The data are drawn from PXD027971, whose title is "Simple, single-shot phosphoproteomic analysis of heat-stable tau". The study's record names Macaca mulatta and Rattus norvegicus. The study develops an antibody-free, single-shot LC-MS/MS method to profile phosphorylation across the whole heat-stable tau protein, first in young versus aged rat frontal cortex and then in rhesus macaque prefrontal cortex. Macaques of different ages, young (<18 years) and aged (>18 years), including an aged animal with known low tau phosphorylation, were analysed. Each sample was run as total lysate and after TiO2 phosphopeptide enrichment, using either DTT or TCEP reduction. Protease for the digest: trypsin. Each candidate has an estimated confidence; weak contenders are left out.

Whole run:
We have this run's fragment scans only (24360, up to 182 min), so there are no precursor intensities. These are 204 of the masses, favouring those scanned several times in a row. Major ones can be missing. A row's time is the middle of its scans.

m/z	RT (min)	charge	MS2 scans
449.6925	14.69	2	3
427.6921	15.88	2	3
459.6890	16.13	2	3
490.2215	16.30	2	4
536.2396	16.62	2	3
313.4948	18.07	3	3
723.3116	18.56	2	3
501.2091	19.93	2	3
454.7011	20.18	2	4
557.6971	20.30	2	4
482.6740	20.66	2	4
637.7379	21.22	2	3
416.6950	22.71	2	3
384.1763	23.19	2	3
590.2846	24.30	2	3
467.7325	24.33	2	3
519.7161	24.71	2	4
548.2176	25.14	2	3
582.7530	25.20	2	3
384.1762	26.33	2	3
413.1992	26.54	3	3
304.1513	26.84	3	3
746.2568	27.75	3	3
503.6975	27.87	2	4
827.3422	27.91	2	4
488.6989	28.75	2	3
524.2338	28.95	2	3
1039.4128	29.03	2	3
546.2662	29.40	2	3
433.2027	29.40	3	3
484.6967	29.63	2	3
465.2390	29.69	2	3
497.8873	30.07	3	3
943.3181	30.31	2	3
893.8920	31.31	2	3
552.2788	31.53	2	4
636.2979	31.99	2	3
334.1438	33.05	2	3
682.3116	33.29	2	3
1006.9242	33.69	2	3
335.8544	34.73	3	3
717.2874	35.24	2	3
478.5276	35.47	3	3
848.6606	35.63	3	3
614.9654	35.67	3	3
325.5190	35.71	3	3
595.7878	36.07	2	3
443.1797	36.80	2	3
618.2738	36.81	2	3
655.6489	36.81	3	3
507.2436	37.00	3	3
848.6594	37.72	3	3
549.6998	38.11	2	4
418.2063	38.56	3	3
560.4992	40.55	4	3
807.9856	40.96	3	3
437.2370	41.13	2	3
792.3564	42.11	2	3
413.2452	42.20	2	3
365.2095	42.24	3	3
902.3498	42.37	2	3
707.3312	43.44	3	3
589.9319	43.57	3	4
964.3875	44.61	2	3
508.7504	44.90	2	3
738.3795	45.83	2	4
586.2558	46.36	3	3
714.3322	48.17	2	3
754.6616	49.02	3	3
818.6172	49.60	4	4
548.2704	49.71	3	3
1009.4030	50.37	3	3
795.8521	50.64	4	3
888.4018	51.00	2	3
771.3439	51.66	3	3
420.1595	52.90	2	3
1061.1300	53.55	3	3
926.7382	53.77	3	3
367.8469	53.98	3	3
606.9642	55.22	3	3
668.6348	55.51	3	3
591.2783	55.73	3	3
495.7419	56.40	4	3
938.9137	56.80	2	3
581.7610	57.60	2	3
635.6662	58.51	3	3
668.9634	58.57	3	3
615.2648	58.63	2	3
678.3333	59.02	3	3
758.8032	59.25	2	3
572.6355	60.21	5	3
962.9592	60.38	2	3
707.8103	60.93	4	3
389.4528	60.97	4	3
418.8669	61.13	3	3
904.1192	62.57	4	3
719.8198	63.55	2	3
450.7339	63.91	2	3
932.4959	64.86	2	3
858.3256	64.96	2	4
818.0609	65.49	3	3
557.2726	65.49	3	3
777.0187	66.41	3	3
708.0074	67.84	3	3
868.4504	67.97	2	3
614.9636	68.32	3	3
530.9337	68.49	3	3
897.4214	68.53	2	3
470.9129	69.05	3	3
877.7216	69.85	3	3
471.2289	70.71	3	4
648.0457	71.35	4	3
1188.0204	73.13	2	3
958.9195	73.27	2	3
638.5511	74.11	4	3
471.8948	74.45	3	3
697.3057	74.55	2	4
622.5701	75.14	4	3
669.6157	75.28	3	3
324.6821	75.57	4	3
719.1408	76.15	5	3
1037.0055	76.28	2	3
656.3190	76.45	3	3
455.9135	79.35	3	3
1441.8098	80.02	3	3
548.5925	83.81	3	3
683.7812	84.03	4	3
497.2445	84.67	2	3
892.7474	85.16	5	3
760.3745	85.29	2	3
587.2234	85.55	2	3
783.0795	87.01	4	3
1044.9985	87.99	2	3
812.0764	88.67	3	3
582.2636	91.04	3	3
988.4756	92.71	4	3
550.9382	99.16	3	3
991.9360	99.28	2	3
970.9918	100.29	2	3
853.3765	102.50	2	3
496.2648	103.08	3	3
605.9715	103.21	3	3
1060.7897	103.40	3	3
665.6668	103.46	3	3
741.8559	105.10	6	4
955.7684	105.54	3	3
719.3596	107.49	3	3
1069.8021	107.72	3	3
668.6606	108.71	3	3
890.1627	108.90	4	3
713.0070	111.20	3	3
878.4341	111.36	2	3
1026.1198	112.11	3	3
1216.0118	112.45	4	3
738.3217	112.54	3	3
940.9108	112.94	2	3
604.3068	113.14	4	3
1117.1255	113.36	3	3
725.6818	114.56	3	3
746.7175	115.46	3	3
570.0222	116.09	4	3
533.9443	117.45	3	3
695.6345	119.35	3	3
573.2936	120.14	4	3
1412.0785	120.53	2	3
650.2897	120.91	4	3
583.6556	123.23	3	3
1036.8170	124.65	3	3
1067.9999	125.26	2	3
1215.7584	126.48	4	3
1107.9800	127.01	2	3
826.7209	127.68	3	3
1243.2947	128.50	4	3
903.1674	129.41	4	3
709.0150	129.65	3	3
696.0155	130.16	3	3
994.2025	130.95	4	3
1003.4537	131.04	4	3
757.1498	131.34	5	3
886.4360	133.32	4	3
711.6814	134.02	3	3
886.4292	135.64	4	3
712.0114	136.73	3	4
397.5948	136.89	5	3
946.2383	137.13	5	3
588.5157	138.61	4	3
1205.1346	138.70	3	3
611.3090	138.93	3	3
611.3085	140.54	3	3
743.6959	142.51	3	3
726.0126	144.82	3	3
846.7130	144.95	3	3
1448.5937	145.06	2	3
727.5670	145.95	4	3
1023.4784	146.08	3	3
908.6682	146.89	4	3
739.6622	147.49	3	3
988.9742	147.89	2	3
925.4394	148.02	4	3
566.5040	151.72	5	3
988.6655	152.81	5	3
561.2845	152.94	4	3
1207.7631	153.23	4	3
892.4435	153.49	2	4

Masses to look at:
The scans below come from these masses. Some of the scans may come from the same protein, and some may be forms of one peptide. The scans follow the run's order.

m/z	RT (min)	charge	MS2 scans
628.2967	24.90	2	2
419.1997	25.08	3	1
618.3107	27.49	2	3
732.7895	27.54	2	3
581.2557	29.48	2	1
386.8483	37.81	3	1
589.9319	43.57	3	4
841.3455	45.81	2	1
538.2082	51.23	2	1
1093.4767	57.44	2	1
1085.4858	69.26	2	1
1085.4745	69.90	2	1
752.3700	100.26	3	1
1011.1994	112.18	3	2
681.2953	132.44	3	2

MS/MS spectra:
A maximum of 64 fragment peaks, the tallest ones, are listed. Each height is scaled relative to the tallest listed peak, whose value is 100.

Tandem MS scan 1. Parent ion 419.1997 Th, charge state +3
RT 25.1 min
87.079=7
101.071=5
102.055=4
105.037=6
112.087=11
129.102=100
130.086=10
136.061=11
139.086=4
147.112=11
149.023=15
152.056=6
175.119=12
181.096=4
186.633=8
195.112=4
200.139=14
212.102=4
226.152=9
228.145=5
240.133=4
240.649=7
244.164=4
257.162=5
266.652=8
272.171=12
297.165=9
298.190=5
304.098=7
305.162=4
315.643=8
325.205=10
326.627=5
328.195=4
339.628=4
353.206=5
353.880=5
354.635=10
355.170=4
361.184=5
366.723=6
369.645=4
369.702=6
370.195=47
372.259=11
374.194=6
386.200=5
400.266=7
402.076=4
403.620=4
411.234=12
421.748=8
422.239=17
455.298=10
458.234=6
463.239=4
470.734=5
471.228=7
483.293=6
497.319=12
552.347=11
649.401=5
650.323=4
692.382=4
Fragment annotation: 147.112 = y1, 372.259 = y3, 186.633 = y3^2, 650.323 = y5, 374.194 = y6^2, 200.139 = b2, 328.195 = b3, 129.102 = y1-18, 130.086 = y1-17, 455.298 = y4-98, 552.347 = y5-98, 649.401 = y6-98, 325.205 = y6-98^2, 411.234 = b4-98, 101.071 = imm(Q)
Call: AKQT(ph)PPT(ph)PKK (99%)
Source protein: Muscular LMNA interacting protein (MLIP, F7EI76)

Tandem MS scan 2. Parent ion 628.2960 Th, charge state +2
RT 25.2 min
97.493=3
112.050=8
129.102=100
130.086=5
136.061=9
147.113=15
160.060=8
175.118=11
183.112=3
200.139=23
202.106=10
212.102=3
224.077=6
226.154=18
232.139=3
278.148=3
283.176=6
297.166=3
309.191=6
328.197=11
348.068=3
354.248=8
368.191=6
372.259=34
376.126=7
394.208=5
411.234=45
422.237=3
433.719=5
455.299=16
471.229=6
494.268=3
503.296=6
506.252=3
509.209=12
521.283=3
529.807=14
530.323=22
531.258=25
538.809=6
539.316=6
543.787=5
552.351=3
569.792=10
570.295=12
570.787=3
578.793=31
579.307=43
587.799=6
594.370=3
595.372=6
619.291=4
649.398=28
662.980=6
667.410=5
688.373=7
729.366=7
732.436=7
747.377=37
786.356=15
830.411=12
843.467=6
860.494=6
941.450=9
Same neutral mass as scan 1, at another charge and at about the same time. Recurring here: scan 1's b2, b3, y1 and y3.
Fragment annotation: 147.113 = y1, 372.259 = y3, 747.377 = y6, 200.139 = b2, 328.197 = b3, 509.209 = b4, 129.102 = y1-18, 130.086 = y1-17, 354.248 = y3-18, 455.299 = y4-98, 552.351 = y5-98, 649.398 = y6-98, 729.366 = y6-18, 830.411 = y7-98, 543.787 = y9-98^2, 183.112 = b2-17, 411.234 = b4-98, 786.356 = b7-98, 506.252 = b9-98^2, 579.307 = parent-98^2, 619.291 = parent-18^2, 226.154 = internal-PK, 376.126 = internal-T(ph)PP
Call: AKQT(ph)PPT(ph)PKK (99%)
Source protein: Muscular LMNA interacting protein (MLIP, F7EI76)

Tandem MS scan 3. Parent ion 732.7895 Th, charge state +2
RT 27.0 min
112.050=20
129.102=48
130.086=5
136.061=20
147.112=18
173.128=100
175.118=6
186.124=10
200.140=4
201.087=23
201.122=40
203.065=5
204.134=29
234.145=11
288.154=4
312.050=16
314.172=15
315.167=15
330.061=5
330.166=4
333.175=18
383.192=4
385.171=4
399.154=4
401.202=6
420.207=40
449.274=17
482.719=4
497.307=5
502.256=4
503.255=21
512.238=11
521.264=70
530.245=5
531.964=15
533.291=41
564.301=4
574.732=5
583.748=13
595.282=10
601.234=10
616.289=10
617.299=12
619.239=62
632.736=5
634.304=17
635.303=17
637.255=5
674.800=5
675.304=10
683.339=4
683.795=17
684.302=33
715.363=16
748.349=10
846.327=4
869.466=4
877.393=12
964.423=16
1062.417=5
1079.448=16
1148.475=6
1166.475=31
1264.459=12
Fragment annotation: 147.112 = y1, 234.145 = y2, 449.274 = y4, 564.301 = y5, 846.327 = y7, 1062.417 = y9, 1264.459 = y11, 632.736 = y11^2, 201.122 = b2, 288.154 = b3, 129.102 = y1-18, 130.086 = y1-17, 748.349 = y7-98, 877.393 = y8-98, 964.423 = y9-98, 482.719 = y9-98^2, 1079.448 = y10-98, 1166.475 = y11-98, 583.748 = y11-98^2, 385.171 = b4-18, 173.128 = a2, 683.795 = parent-98^2
Call: SLSDSES(ph)DDSKSK (95%)
Source protein: Chromobox 3 (CBX3, H9FPI2)

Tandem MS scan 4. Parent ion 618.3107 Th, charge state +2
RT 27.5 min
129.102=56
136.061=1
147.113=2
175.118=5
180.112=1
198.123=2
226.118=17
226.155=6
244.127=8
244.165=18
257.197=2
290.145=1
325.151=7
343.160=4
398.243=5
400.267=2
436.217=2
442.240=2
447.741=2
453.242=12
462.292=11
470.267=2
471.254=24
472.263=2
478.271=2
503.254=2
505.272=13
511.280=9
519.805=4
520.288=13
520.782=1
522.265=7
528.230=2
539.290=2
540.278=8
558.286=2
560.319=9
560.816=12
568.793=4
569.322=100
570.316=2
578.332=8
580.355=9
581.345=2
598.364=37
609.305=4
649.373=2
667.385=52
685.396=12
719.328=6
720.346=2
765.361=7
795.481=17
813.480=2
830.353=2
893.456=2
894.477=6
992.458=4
Fragment annotation: 147.113 = y1, 244.165 = y2, 400.267 = y3, 598.364 = y5, 765.361 = y6, 893.456 = y7, 511.280 = y8^2, 568.793 = y9^2, 343.160 = b3, 471.254 = b4, 992.458 = b8, 129.102 = y1-18, 226.155 = y2-18, 580.355 = y5-18, 667.385 = y6-98, 795.481 = y7-98, 398.243 = y7-98^2, 462.292 = y8-98^2, 519.805 = y9-98^2, 325.151 = b3-18, 453.242 = b4-18, 540.278 = b5-98, 894.477 = b8-98, 447.741 = b8-98^2, 569.322 = parent-98^2, 609.305 = parent-18^2, 244.127 = internal-DK, 257.197 = internal-KK
Call: (ac)-GDKKS(ph)PTRPK (98%)
Source protein: YY1 associated factor 2 (YAF2, F7G033)

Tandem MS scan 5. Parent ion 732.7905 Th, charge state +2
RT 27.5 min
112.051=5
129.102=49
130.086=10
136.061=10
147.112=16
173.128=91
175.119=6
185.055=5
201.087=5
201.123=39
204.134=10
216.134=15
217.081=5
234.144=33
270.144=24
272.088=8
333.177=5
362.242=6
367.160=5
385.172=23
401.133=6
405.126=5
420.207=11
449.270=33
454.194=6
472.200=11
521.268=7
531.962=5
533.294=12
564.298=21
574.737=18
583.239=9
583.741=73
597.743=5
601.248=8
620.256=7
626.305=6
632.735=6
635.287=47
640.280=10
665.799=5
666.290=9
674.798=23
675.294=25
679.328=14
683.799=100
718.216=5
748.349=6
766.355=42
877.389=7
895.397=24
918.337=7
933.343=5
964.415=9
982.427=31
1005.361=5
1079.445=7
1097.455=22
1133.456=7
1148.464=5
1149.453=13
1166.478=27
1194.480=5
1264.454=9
The same precursor as scan 3. A modification may sit on another residue here, which would move the fragments between the two sites. Shared peaks include that scan's b2, y1, y2, y4, y5, y11 and y11^2.
Fragment annotation: 147.112 = y1, 234.144 = y2, 362.242 = y3, 449.270 = y4, 564.298 = y5, 679.328 = y6, 766.355 = y7, 895.397 = y8, 982.427 = y9, 1097.455 = y10, 1264.454 = y11, 632.735 = y11^2, 201.123 = b2, 129.102 = y1-18, 130.086 = y1-17, 216.134 = y2-18, 748.349 = y7-18, 877.389 = y8-18, 964.415 = y9-18, 1079.445 = y10-18, 1166.478 = y11-98, 583.741 = y11-98^2, 640.280 = y12-98^2, 270.144 = b3-98, 385.172 = b4-98, 472.200 = b5-98, 601.248 = b6-98, 918.337 = b9-98, 1005.361 = b10-98, 1133.456 = b11-98, 173.128 = a2, 683.799 = parent-98^2, 217.081 = internal-SE, 405.126 = internal-SDDS
Call: SLS(ph)DSESDDSKSK (99%)
Source protein: Chromobox 3 (CBX3, H9FPI2)

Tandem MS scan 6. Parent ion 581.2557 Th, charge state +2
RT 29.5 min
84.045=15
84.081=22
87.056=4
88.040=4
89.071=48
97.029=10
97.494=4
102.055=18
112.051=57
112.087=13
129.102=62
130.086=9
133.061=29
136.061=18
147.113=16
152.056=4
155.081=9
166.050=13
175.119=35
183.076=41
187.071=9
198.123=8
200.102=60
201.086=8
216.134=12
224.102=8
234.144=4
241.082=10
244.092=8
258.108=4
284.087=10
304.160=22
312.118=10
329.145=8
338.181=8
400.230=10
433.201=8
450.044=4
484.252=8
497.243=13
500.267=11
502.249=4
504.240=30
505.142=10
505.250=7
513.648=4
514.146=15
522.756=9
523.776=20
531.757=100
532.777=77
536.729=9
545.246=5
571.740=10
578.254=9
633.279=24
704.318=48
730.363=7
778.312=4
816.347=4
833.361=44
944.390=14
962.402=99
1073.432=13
Fragment annotation: 175.119 = y1, 304.160 = y2, 433.201 = y3, 504.240 = y4, 633.279 = y5, 704.318 = y6, 833.361 = y7, 962.402 = y8, 200.102 = b2, 329.145 = b3, 944.390 = y8-18, 1073.432 = y9-17, 536.729 = y9-18^2, 183.076 = b2-17, 312.118 = b3-17, 84.045 = imm(E-18), 102.055 = imm(E), 112.087 = imm(R-17)
Call: AQEEAEAEER (99%)
Source protein: VGF nerve growth factor inducible (VGF, F6QHR1)

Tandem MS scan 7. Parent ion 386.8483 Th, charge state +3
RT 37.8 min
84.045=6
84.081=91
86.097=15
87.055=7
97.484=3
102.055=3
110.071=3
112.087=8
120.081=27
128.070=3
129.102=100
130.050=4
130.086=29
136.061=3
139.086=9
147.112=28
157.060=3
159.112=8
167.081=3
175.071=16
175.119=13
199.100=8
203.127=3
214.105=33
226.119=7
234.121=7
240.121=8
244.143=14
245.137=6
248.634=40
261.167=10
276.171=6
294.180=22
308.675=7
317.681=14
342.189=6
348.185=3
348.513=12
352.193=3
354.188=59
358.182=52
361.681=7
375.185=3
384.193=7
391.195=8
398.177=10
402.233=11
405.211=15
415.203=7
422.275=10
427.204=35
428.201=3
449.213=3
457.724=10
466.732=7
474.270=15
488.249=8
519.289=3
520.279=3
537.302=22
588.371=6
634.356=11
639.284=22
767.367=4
Fragment annotation: 147.112 = y1, 294.180 = y2, 422.275 = y3, 537.302 = y4, 634.356 = y5, 317.681 = y5^2, 244.143 = b2, 358.182 = b3, 129.102 = y1-18, 130.086 = y1-17, 276.171 = y2-18, 203.127 = y3-17^2, 519.289 = y4-18, 520.279 = y4-17, 308.675 = y5-18^2, 352.193 = y6-98^2, 427.204 = b4-98, 214.105 = b4-98^2, 639.284 = b6-98, 384.193 = b7-98^2, 457.724 = b8-98^2, 354.188 = parent-98^3, 391.195 = internal-DKF, 488.249 = internal-PDKF, 84.081 = imm(K-17), 87.055 = imm(N), 112.087 = imm(R-17), 120.081 = imm(F)
Call: RSNS(ph)PDKFK (99%)
Source protein: Coiled-coil domain containing 6 (CCDC6, A0A1D5RKH8)

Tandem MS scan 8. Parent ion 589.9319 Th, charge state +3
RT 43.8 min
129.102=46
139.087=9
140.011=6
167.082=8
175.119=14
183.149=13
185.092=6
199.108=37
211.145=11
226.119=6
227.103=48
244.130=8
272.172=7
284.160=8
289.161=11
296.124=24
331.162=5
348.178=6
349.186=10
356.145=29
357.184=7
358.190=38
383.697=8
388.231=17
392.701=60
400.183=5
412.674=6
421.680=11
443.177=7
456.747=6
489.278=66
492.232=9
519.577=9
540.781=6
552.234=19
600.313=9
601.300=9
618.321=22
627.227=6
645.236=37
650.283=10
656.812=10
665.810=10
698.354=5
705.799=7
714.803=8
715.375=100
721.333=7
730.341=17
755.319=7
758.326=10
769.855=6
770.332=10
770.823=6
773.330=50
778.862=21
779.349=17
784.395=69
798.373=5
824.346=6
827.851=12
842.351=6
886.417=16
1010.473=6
Fragment annotation: 175.119 = y1, 289.161 = y2, 388.231 = y3, 489.278 = y4, 618.321 = y5, 715.375 = y6, 358.190 = y6^2, 1010.473 = y8, 650.283 = y11^2, 714.803 = y12^2, 827.851 = y14^2, 552.234 = y14^3, 211.145 = b2, 758.326 = b7, 886.417 = b8, 600.313 = y5-18, 601.300 = y5-17, 349.186 = y6-18^2, 784.395 = y7-98, 392.701 = y7-98^2, 456.747 = y8-98^2, 665.810 = y12-98^2, 705.799 = y12-18^2, 730.341 = y13-98^2, 778.862 = y14-98^2, 183.149 = a2, 199.108 = internal-PE-28, 227.103 = internal-PE, 244.130 = internal-DK, 331.162 = internal-SDK, 356.145 = internal-PEE, 443.177 = internal-PEES, 645.236 = internal-PEESSD
Call: IPEESSDKS(ph)PETVNR (99%)
Source protein: Muscular LMNA interacting protein (MLIP, F7EI76)

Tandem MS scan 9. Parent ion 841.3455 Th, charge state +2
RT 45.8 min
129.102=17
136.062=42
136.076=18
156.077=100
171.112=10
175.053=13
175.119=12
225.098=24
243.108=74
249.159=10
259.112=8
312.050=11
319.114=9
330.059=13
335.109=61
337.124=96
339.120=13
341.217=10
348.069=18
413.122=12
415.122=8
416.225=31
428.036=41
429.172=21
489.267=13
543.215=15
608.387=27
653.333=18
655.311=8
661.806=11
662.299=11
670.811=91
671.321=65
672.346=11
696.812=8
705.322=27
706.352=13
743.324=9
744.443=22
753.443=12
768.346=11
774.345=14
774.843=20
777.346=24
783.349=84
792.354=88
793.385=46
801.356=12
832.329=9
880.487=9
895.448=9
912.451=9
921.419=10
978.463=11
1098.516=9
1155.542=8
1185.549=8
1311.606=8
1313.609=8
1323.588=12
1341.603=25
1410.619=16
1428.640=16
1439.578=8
Fragment annotation: 156.077 = y1, 243.108 = y2, 429.172 = y4, 543.215 = y5, 743.324 = y7, 670.811 = y13^2, 1439.578 = b14, 225.098 = y2-18, 1323.588 = y13-17, 661.806 = y13-18^2, 662.299 = y13-17^2, 705.322 = y14-98^2, 1155.542 = b12-98, 1341.603 = b14-98, 1428.640 = b15-98, 792.354 = parent-98^2
Call: SSS(ph)PRGEASSLNGESH (85%) / anything else (15%)
Source protein: YY1 associated factor 2 (YAF2, F7G033)

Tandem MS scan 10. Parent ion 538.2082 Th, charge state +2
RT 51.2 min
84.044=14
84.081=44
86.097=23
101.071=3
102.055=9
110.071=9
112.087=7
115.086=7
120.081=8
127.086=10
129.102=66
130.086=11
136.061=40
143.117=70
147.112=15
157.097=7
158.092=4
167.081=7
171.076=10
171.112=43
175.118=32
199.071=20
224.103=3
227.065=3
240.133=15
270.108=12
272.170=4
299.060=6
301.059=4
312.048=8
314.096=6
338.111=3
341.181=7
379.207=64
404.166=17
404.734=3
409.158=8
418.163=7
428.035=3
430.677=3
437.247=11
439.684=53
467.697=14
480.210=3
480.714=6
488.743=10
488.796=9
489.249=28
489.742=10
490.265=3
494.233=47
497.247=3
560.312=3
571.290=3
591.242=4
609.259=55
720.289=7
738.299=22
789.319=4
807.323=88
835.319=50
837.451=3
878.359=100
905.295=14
Fragment annotation: 175.118 = y1, 379.207 = y3, 494.233 = y4, 609.259 = y5, 738.299 = y6, 905.295 = y7, 171.112 = b2, 338.111 = b3, 158.092 = y1-17, 720.289 = y6-18, 807.323 = y7-98, 404.166 = y7-98^2, 878.359 = y8-98, 439.684 = y8-98^2, 240.133 = b3-98, 143.117 = a2, 84.044 = imm(E-18), 102.055 = imm(E), 112.087 = imm(R-17), 120.081 = imm(F)
Call: VAS(ph)EDDGFR (99%)
Source protein: Protein CUSTOS (C11H12orf43, A0A1D5QUH0)

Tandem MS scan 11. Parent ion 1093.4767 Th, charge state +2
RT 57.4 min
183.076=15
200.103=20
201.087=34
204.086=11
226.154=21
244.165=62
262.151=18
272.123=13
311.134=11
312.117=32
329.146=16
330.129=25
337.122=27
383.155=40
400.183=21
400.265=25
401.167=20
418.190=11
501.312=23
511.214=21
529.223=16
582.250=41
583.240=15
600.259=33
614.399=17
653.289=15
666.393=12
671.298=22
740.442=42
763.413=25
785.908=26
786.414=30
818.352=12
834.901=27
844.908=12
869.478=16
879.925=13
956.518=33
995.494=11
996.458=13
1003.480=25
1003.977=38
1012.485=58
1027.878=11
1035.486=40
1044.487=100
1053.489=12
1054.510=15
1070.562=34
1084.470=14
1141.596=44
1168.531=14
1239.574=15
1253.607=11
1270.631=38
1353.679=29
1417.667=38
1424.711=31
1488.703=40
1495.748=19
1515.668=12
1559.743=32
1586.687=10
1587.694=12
Fragment annotation: 244.165 = y2, 400.265 = y3, 501.312 = y4, 614.399 = y5, 1168.531 = y10, 1239.574 = y11, 1515.668 = y13, 1586.687 = y14, 201.087 = b2, 330.129 = b3, 401.167 = b4, 529.223 = b5, 600.259 = b6, 671.298 = b7, 226.154 = y2-18, 740.442 = y7-98, 869.478 = y8-98, 956.518 = y9-98, 1070.562 = y10-98, 1141.596 = y11-98, 1270.631 = y12-98, 1417.667 = y13-98, 1488.703 = y14-98, 1559.743 = y15-98, 879.925 = y17-98^2, 183.076 = b2-18, 312.117 = b3-18, 383.155 = b4-18, 511.214 = b5-18, 582.250 = b6-18, 583.240 = b6-17, 653.289 = b7-18, 1044.487 = parent-98^2, 1084.470 = parent-18^2, 200.103 = internal-AQ, 272.123 = internal-AEA, 311.134 = internal-EAQ-18, 329.146 = internal-EAQ, 400.183 = internal-AEAQ, 1587.694 = y14+i
Call: EAEAQAAM(ox)EANSEGS(ph)LTRPK (98%)
Source protein: Complexin-1 (CPLX1, H9FP10)

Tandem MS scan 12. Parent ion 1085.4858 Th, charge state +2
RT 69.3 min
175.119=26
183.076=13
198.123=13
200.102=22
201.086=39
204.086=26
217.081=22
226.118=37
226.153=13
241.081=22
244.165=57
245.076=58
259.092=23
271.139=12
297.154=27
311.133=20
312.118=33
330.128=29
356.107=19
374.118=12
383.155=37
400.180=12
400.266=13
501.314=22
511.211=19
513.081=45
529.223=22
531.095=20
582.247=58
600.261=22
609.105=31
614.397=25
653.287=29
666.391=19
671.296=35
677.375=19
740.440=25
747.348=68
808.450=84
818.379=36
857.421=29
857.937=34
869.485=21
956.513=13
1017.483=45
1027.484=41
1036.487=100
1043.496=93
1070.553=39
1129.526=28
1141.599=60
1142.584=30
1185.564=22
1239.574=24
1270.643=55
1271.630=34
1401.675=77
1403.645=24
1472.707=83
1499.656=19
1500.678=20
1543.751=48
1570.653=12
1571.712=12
Against scan 11, this peptide measures about 15.98 Da lighter. Recurring here: that scan's b5, b6, b7, y2, y3, y4, y5 and y11. Shifted by that mass: that scan's y13 to 1499.656.
Fragment annotation: 244.165 = y2, 400.266 = y3, 501.314 = y4, 614.397 = y5, 1239.574 = y11, 1499.656 = y13, 201.086 = b2, 330.128 = b3, 529.223 = b5, 600.261 = b6, 671.296 = b7, 226.153 = y2-18, 740.440 = y7-98, 869.485 = y8-98, 956.513 = y9-98, 1070.553 = y10-98, 1141.599 = y11-98, 1270.643 = y12-98, 1401.675 = y13-98, 1472.707 = y14-98, 1543.751 = y15-98, 183.076 = b2-18, 312.118 = b3-18, 383.155 = b4-18, 511.211 = b5-18, 582.247 = b6-18, 653.287 = b7-18, 1036.487 = parent-98^2, 200.102 = internal-AQ, 217.081 = internal-SE, 271.139 = internal-AQA, 400.180 = internal-AEAQ
Call: EAEAQAAMEANSEGS(ph)LTRPK (85%) / anything else (15%)
Source protein: Complexin-1 (CPLX1, H9FP10)

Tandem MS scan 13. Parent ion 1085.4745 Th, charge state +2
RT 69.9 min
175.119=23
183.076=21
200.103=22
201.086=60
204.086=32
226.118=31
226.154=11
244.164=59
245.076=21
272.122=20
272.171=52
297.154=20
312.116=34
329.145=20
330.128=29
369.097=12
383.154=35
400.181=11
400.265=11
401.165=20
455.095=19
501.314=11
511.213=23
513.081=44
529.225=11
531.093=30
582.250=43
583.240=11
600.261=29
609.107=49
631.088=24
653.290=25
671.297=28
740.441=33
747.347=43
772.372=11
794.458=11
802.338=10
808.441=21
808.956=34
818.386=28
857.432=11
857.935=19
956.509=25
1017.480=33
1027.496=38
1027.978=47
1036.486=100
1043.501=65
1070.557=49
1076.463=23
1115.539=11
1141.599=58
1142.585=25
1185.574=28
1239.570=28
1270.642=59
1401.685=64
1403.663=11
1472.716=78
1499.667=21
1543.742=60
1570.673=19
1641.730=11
Same precursor as scan 12. The peaks in common include scan 12's b3, b5, b6, b7, y2, y3, y4 and y11.
Fragment annotation: 244.164 = y2, 400.265 = y3, 501.314 = y4, 1239.570 = y11, 1641.730 = y15, 201.086 = b2, 330.128 = b3, 401.165 = b4, 529.225 = b5, 600.261 = b6, 671.297 = b7, 802.338 = b8, 226.154 = y2-18, 740.441 = y7-98, 956.509 = y9-98, 1070.557 = y10-98, 1141.599 = y11-98, 1270.642 = y12-98, 1401.685 = y13-98, 1472.716 = y14-98, 1543.742 = y15-98, 772.372 = y15-98^2, 183.076 = b2-18, 312.116 = b3-18, 383.154 = b4-18, 511.213 = b5-18, 582.250 = b6-18, 583.240 = b6-17, 653.290 = b7-18, 1036.486 = parent-98^2, 1076.463 = parent-18^2, 200.103 = internal-AQ, 272.122 = internal-AEA, 329.145 = internal-EAQ, 400.181 = internal-AEAQ
Call: EAEAQAAMEANSEGS(ph)LTRPK (90%) / EAEAQAAMEANSEGSLT(ph)RPK (5%)
Source protein: Complexin-1 (CPLX1, H9FP10)

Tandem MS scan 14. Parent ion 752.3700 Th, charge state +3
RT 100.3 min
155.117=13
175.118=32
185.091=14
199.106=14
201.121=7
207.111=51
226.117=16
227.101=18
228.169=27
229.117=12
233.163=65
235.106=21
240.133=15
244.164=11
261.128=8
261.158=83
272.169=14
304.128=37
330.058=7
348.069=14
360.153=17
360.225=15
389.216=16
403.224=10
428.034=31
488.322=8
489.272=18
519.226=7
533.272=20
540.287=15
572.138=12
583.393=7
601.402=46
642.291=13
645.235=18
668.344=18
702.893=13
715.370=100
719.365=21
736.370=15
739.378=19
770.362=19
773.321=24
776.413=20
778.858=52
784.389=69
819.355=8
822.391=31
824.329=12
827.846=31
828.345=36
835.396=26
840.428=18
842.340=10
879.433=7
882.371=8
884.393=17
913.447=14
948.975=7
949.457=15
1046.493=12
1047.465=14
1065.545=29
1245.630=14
Against scan 8, the neutral mass is about 487.31 Da heavier. Recurring here: scan 8's y1, y4, y6 and y14^2. Shifted by that mass: that scan's b7 to 1245.630 (b11 here).
Fragment annotation: 175.118 = y1, 489.272 = y4, 715.370 = y6, 882.371 = y7, 827.846 = y14^2, 884.393 = y15^2, 261.158 = b2, 360.225 = b3, 488.322 = b4, 601.402 = b5, 1245.630 = b11, 784.389 = y7-98, 778.858 = y14-98^2, 835.396 = y15-98^2, 948.975 = y17-98^2, 583.393 = b5-18, 233.163 = a2, 199.106 = internal-PE-28, 201.121 = internal-TV, 227.101 = internal-PE, 228.169 = internal-VK, 645.235 = internal-PEESSD, 828.345 = y14^2+i
Call: FLVKIPEESSDKS(ph)PETVNR (99%)
Source protein: Muscular LMNA interacting protein (MLIP, F7EI76)

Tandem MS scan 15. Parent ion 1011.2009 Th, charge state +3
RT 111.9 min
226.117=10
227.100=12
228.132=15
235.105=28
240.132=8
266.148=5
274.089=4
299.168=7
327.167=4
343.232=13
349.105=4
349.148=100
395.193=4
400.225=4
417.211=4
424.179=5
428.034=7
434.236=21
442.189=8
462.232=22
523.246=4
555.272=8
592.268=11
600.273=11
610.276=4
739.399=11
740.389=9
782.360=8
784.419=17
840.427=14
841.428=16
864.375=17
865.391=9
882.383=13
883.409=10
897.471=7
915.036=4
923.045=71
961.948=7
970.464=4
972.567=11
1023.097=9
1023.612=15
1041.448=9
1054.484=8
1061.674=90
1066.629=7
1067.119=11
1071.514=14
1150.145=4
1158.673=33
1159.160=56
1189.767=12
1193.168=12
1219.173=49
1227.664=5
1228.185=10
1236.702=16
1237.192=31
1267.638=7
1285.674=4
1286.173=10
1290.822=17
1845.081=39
Fragment annotation: 343.232 = y3, 1061.674 = y10, 1189.767 = y11, 1290.822 = y12, 1845.081 = y17, 923.045 = y17^2, 972.567 = y18^2, 1023.097 = y19^2, 1066.629 = y20^2, 1158.673 = y22^2, 1285.674 = y24^2, 235.105 = b2, 349.148 = b3, 462.232 = b4, 1150.145 = y22-17^2, 1193.168 = y23-98^2, 1054.484 = b20-17^2, 434.236 = a4, 227.100 = internal-PE, 228.132 = internal-NL, 299.168 = internal-ANL, 442.189 = internal-PESQ, 555.272 = internal-PESQL, 1286.173 = y24^2+i
Call: YANLSS(ph)PSSTVPESQLTKPGVIRPVPVK (85%) / anything else (15%)
Source protein: Muscular LMNA interacting protein (MLIP, F7EI76)

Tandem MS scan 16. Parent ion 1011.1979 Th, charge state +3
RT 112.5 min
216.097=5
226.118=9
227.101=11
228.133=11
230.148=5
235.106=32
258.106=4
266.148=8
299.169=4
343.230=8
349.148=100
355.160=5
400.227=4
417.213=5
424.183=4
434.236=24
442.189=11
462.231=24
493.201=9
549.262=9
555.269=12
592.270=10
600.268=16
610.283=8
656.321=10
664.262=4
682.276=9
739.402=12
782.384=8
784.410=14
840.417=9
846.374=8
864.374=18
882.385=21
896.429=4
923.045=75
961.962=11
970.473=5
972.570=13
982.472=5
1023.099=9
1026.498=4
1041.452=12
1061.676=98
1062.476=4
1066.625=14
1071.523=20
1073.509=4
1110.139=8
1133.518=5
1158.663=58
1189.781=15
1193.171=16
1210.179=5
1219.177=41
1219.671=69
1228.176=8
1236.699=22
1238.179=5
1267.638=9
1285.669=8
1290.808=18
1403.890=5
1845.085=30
The same precursor as scan 15. Recurring here: scan 15's y12, y17, y17^2, y18^2, y19^2, y20^2, y22^2 and y24^2.
Fragment annotation: 343.230 = y3, 1061.676 = y10, 1189.781 = y11, 1290.808 = y12, 1403.890 = y13, 1845.085 = y17, 923.045 = y17^2, 972.570 = y18^2, 1023.099 = y19^2, 1066.625 = y20^2, 1110.139 = y21^2, 1158.663 = y22^2, 1285.669 = y24^2, 235.106 = b2, 349.148 = b3, 462.231 = b4, 549.262 = b5, 1193.171 = y23-98^2, 1236.699 = y24-98^2, 434.236 = a4, 216.097 = internal-SQ, 227.101 = internal-PE, 228.133 = internal-NL, 230.148 = internal-TK, 299.169 = internal-ANL, 442.189 = internal-PESQ, 555.269 = internal-PESQL, 656.321 = internal-PESQLT
Call: YANLSS(ph)PSSTVPESQLTKPGVIRPVPVK (99%)
Source protein: Muscular LMNA interacting protein (MLIP, F7EI76)

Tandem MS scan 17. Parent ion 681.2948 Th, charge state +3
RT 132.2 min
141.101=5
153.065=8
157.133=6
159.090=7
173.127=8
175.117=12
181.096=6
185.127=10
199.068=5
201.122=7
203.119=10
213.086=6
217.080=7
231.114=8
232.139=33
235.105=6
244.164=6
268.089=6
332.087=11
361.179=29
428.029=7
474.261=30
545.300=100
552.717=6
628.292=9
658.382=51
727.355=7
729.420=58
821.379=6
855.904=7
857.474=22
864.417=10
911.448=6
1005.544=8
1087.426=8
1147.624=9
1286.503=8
Fragment annotation: 175.117 = y1, 232.139 = y2, 361.179 = y3, 181.096 = y3^2, 474.261 = y4, 545.300 = y5, 658.382 = y6, 729.420 = y7, 857.474 = y8, 864.417 = y15^2, 855.904 = y15-17^2, 332.087 = b3-98, 1286.503 = b11-98, 157.133 = internal-AL-28, 185.127 = internal-AL
Call: S(ph)M(ox)DELNHDFQALALEGR (99%)
Source protein: Pumilio homolog 1 (EGK_00481, G7MI17)

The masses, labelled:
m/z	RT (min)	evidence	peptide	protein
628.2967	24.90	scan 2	AKQT(ph)PPT(ph)PKK	MLIP
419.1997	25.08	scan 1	AKQT(ph)PPT(ph)PKK	MLIP
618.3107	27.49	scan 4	(ac)-GDKKS(ph)PTRPK	YAF2
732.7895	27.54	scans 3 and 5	SLS(ph)DSESDDSKSK	CBX3
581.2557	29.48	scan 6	AQEEAEAEER	VGF
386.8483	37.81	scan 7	RSNS(ph)PDKFK	CCDC6
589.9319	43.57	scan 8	IPEESSDKS(ph)PETVNR	MLIP
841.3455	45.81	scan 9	SSS(ph)PRGEASSLNGESH	YAF2
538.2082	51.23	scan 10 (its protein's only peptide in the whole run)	VAS(ph)EDDGFR	C11H12orf43 (rests on one peptide)
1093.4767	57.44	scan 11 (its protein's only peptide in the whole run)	EAEAQAAM(ox)EANSEGS(ph)LTRPK	CPLX1 (rests on one peptide)
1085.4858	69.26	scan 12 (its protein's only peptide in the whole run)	EAEAQAAMEANSEGS(ph)LTRPK	CPLX1 (rests on one peptide)
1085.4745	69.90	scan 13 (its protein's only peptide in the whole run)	EAEAQAAMEANSEGS(ph)LTRPK (site uncertain)	CPLX1 (rests on one peptide)
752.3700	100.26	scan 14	FLVKIPEESSDKS(ph)PETVNR	MLIP
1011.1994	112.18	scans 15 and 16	YANLSS(ph)PSSTVPESQLTKPGVIRPVPVK	MLIP
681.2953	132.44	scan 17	S(ph)M(ox)DELNHDFQALALEGR	Pumilio homolog 1 (G7MI17)

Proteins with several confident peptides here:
- Scans 1, 2, 8, 14, 15 and 16: 4 peptides of Muscular LMNA interacting protein (MLIP, F7EI76). These scans cover residues 66-84, 455-464 and 848-875 of its 992 residues.
- Scans 4 and 9: 2 peptides of YY1 associated factor 2 (YAF2, F7G033). These scans cover residues 2-11 and 189-204 of its 204 residues.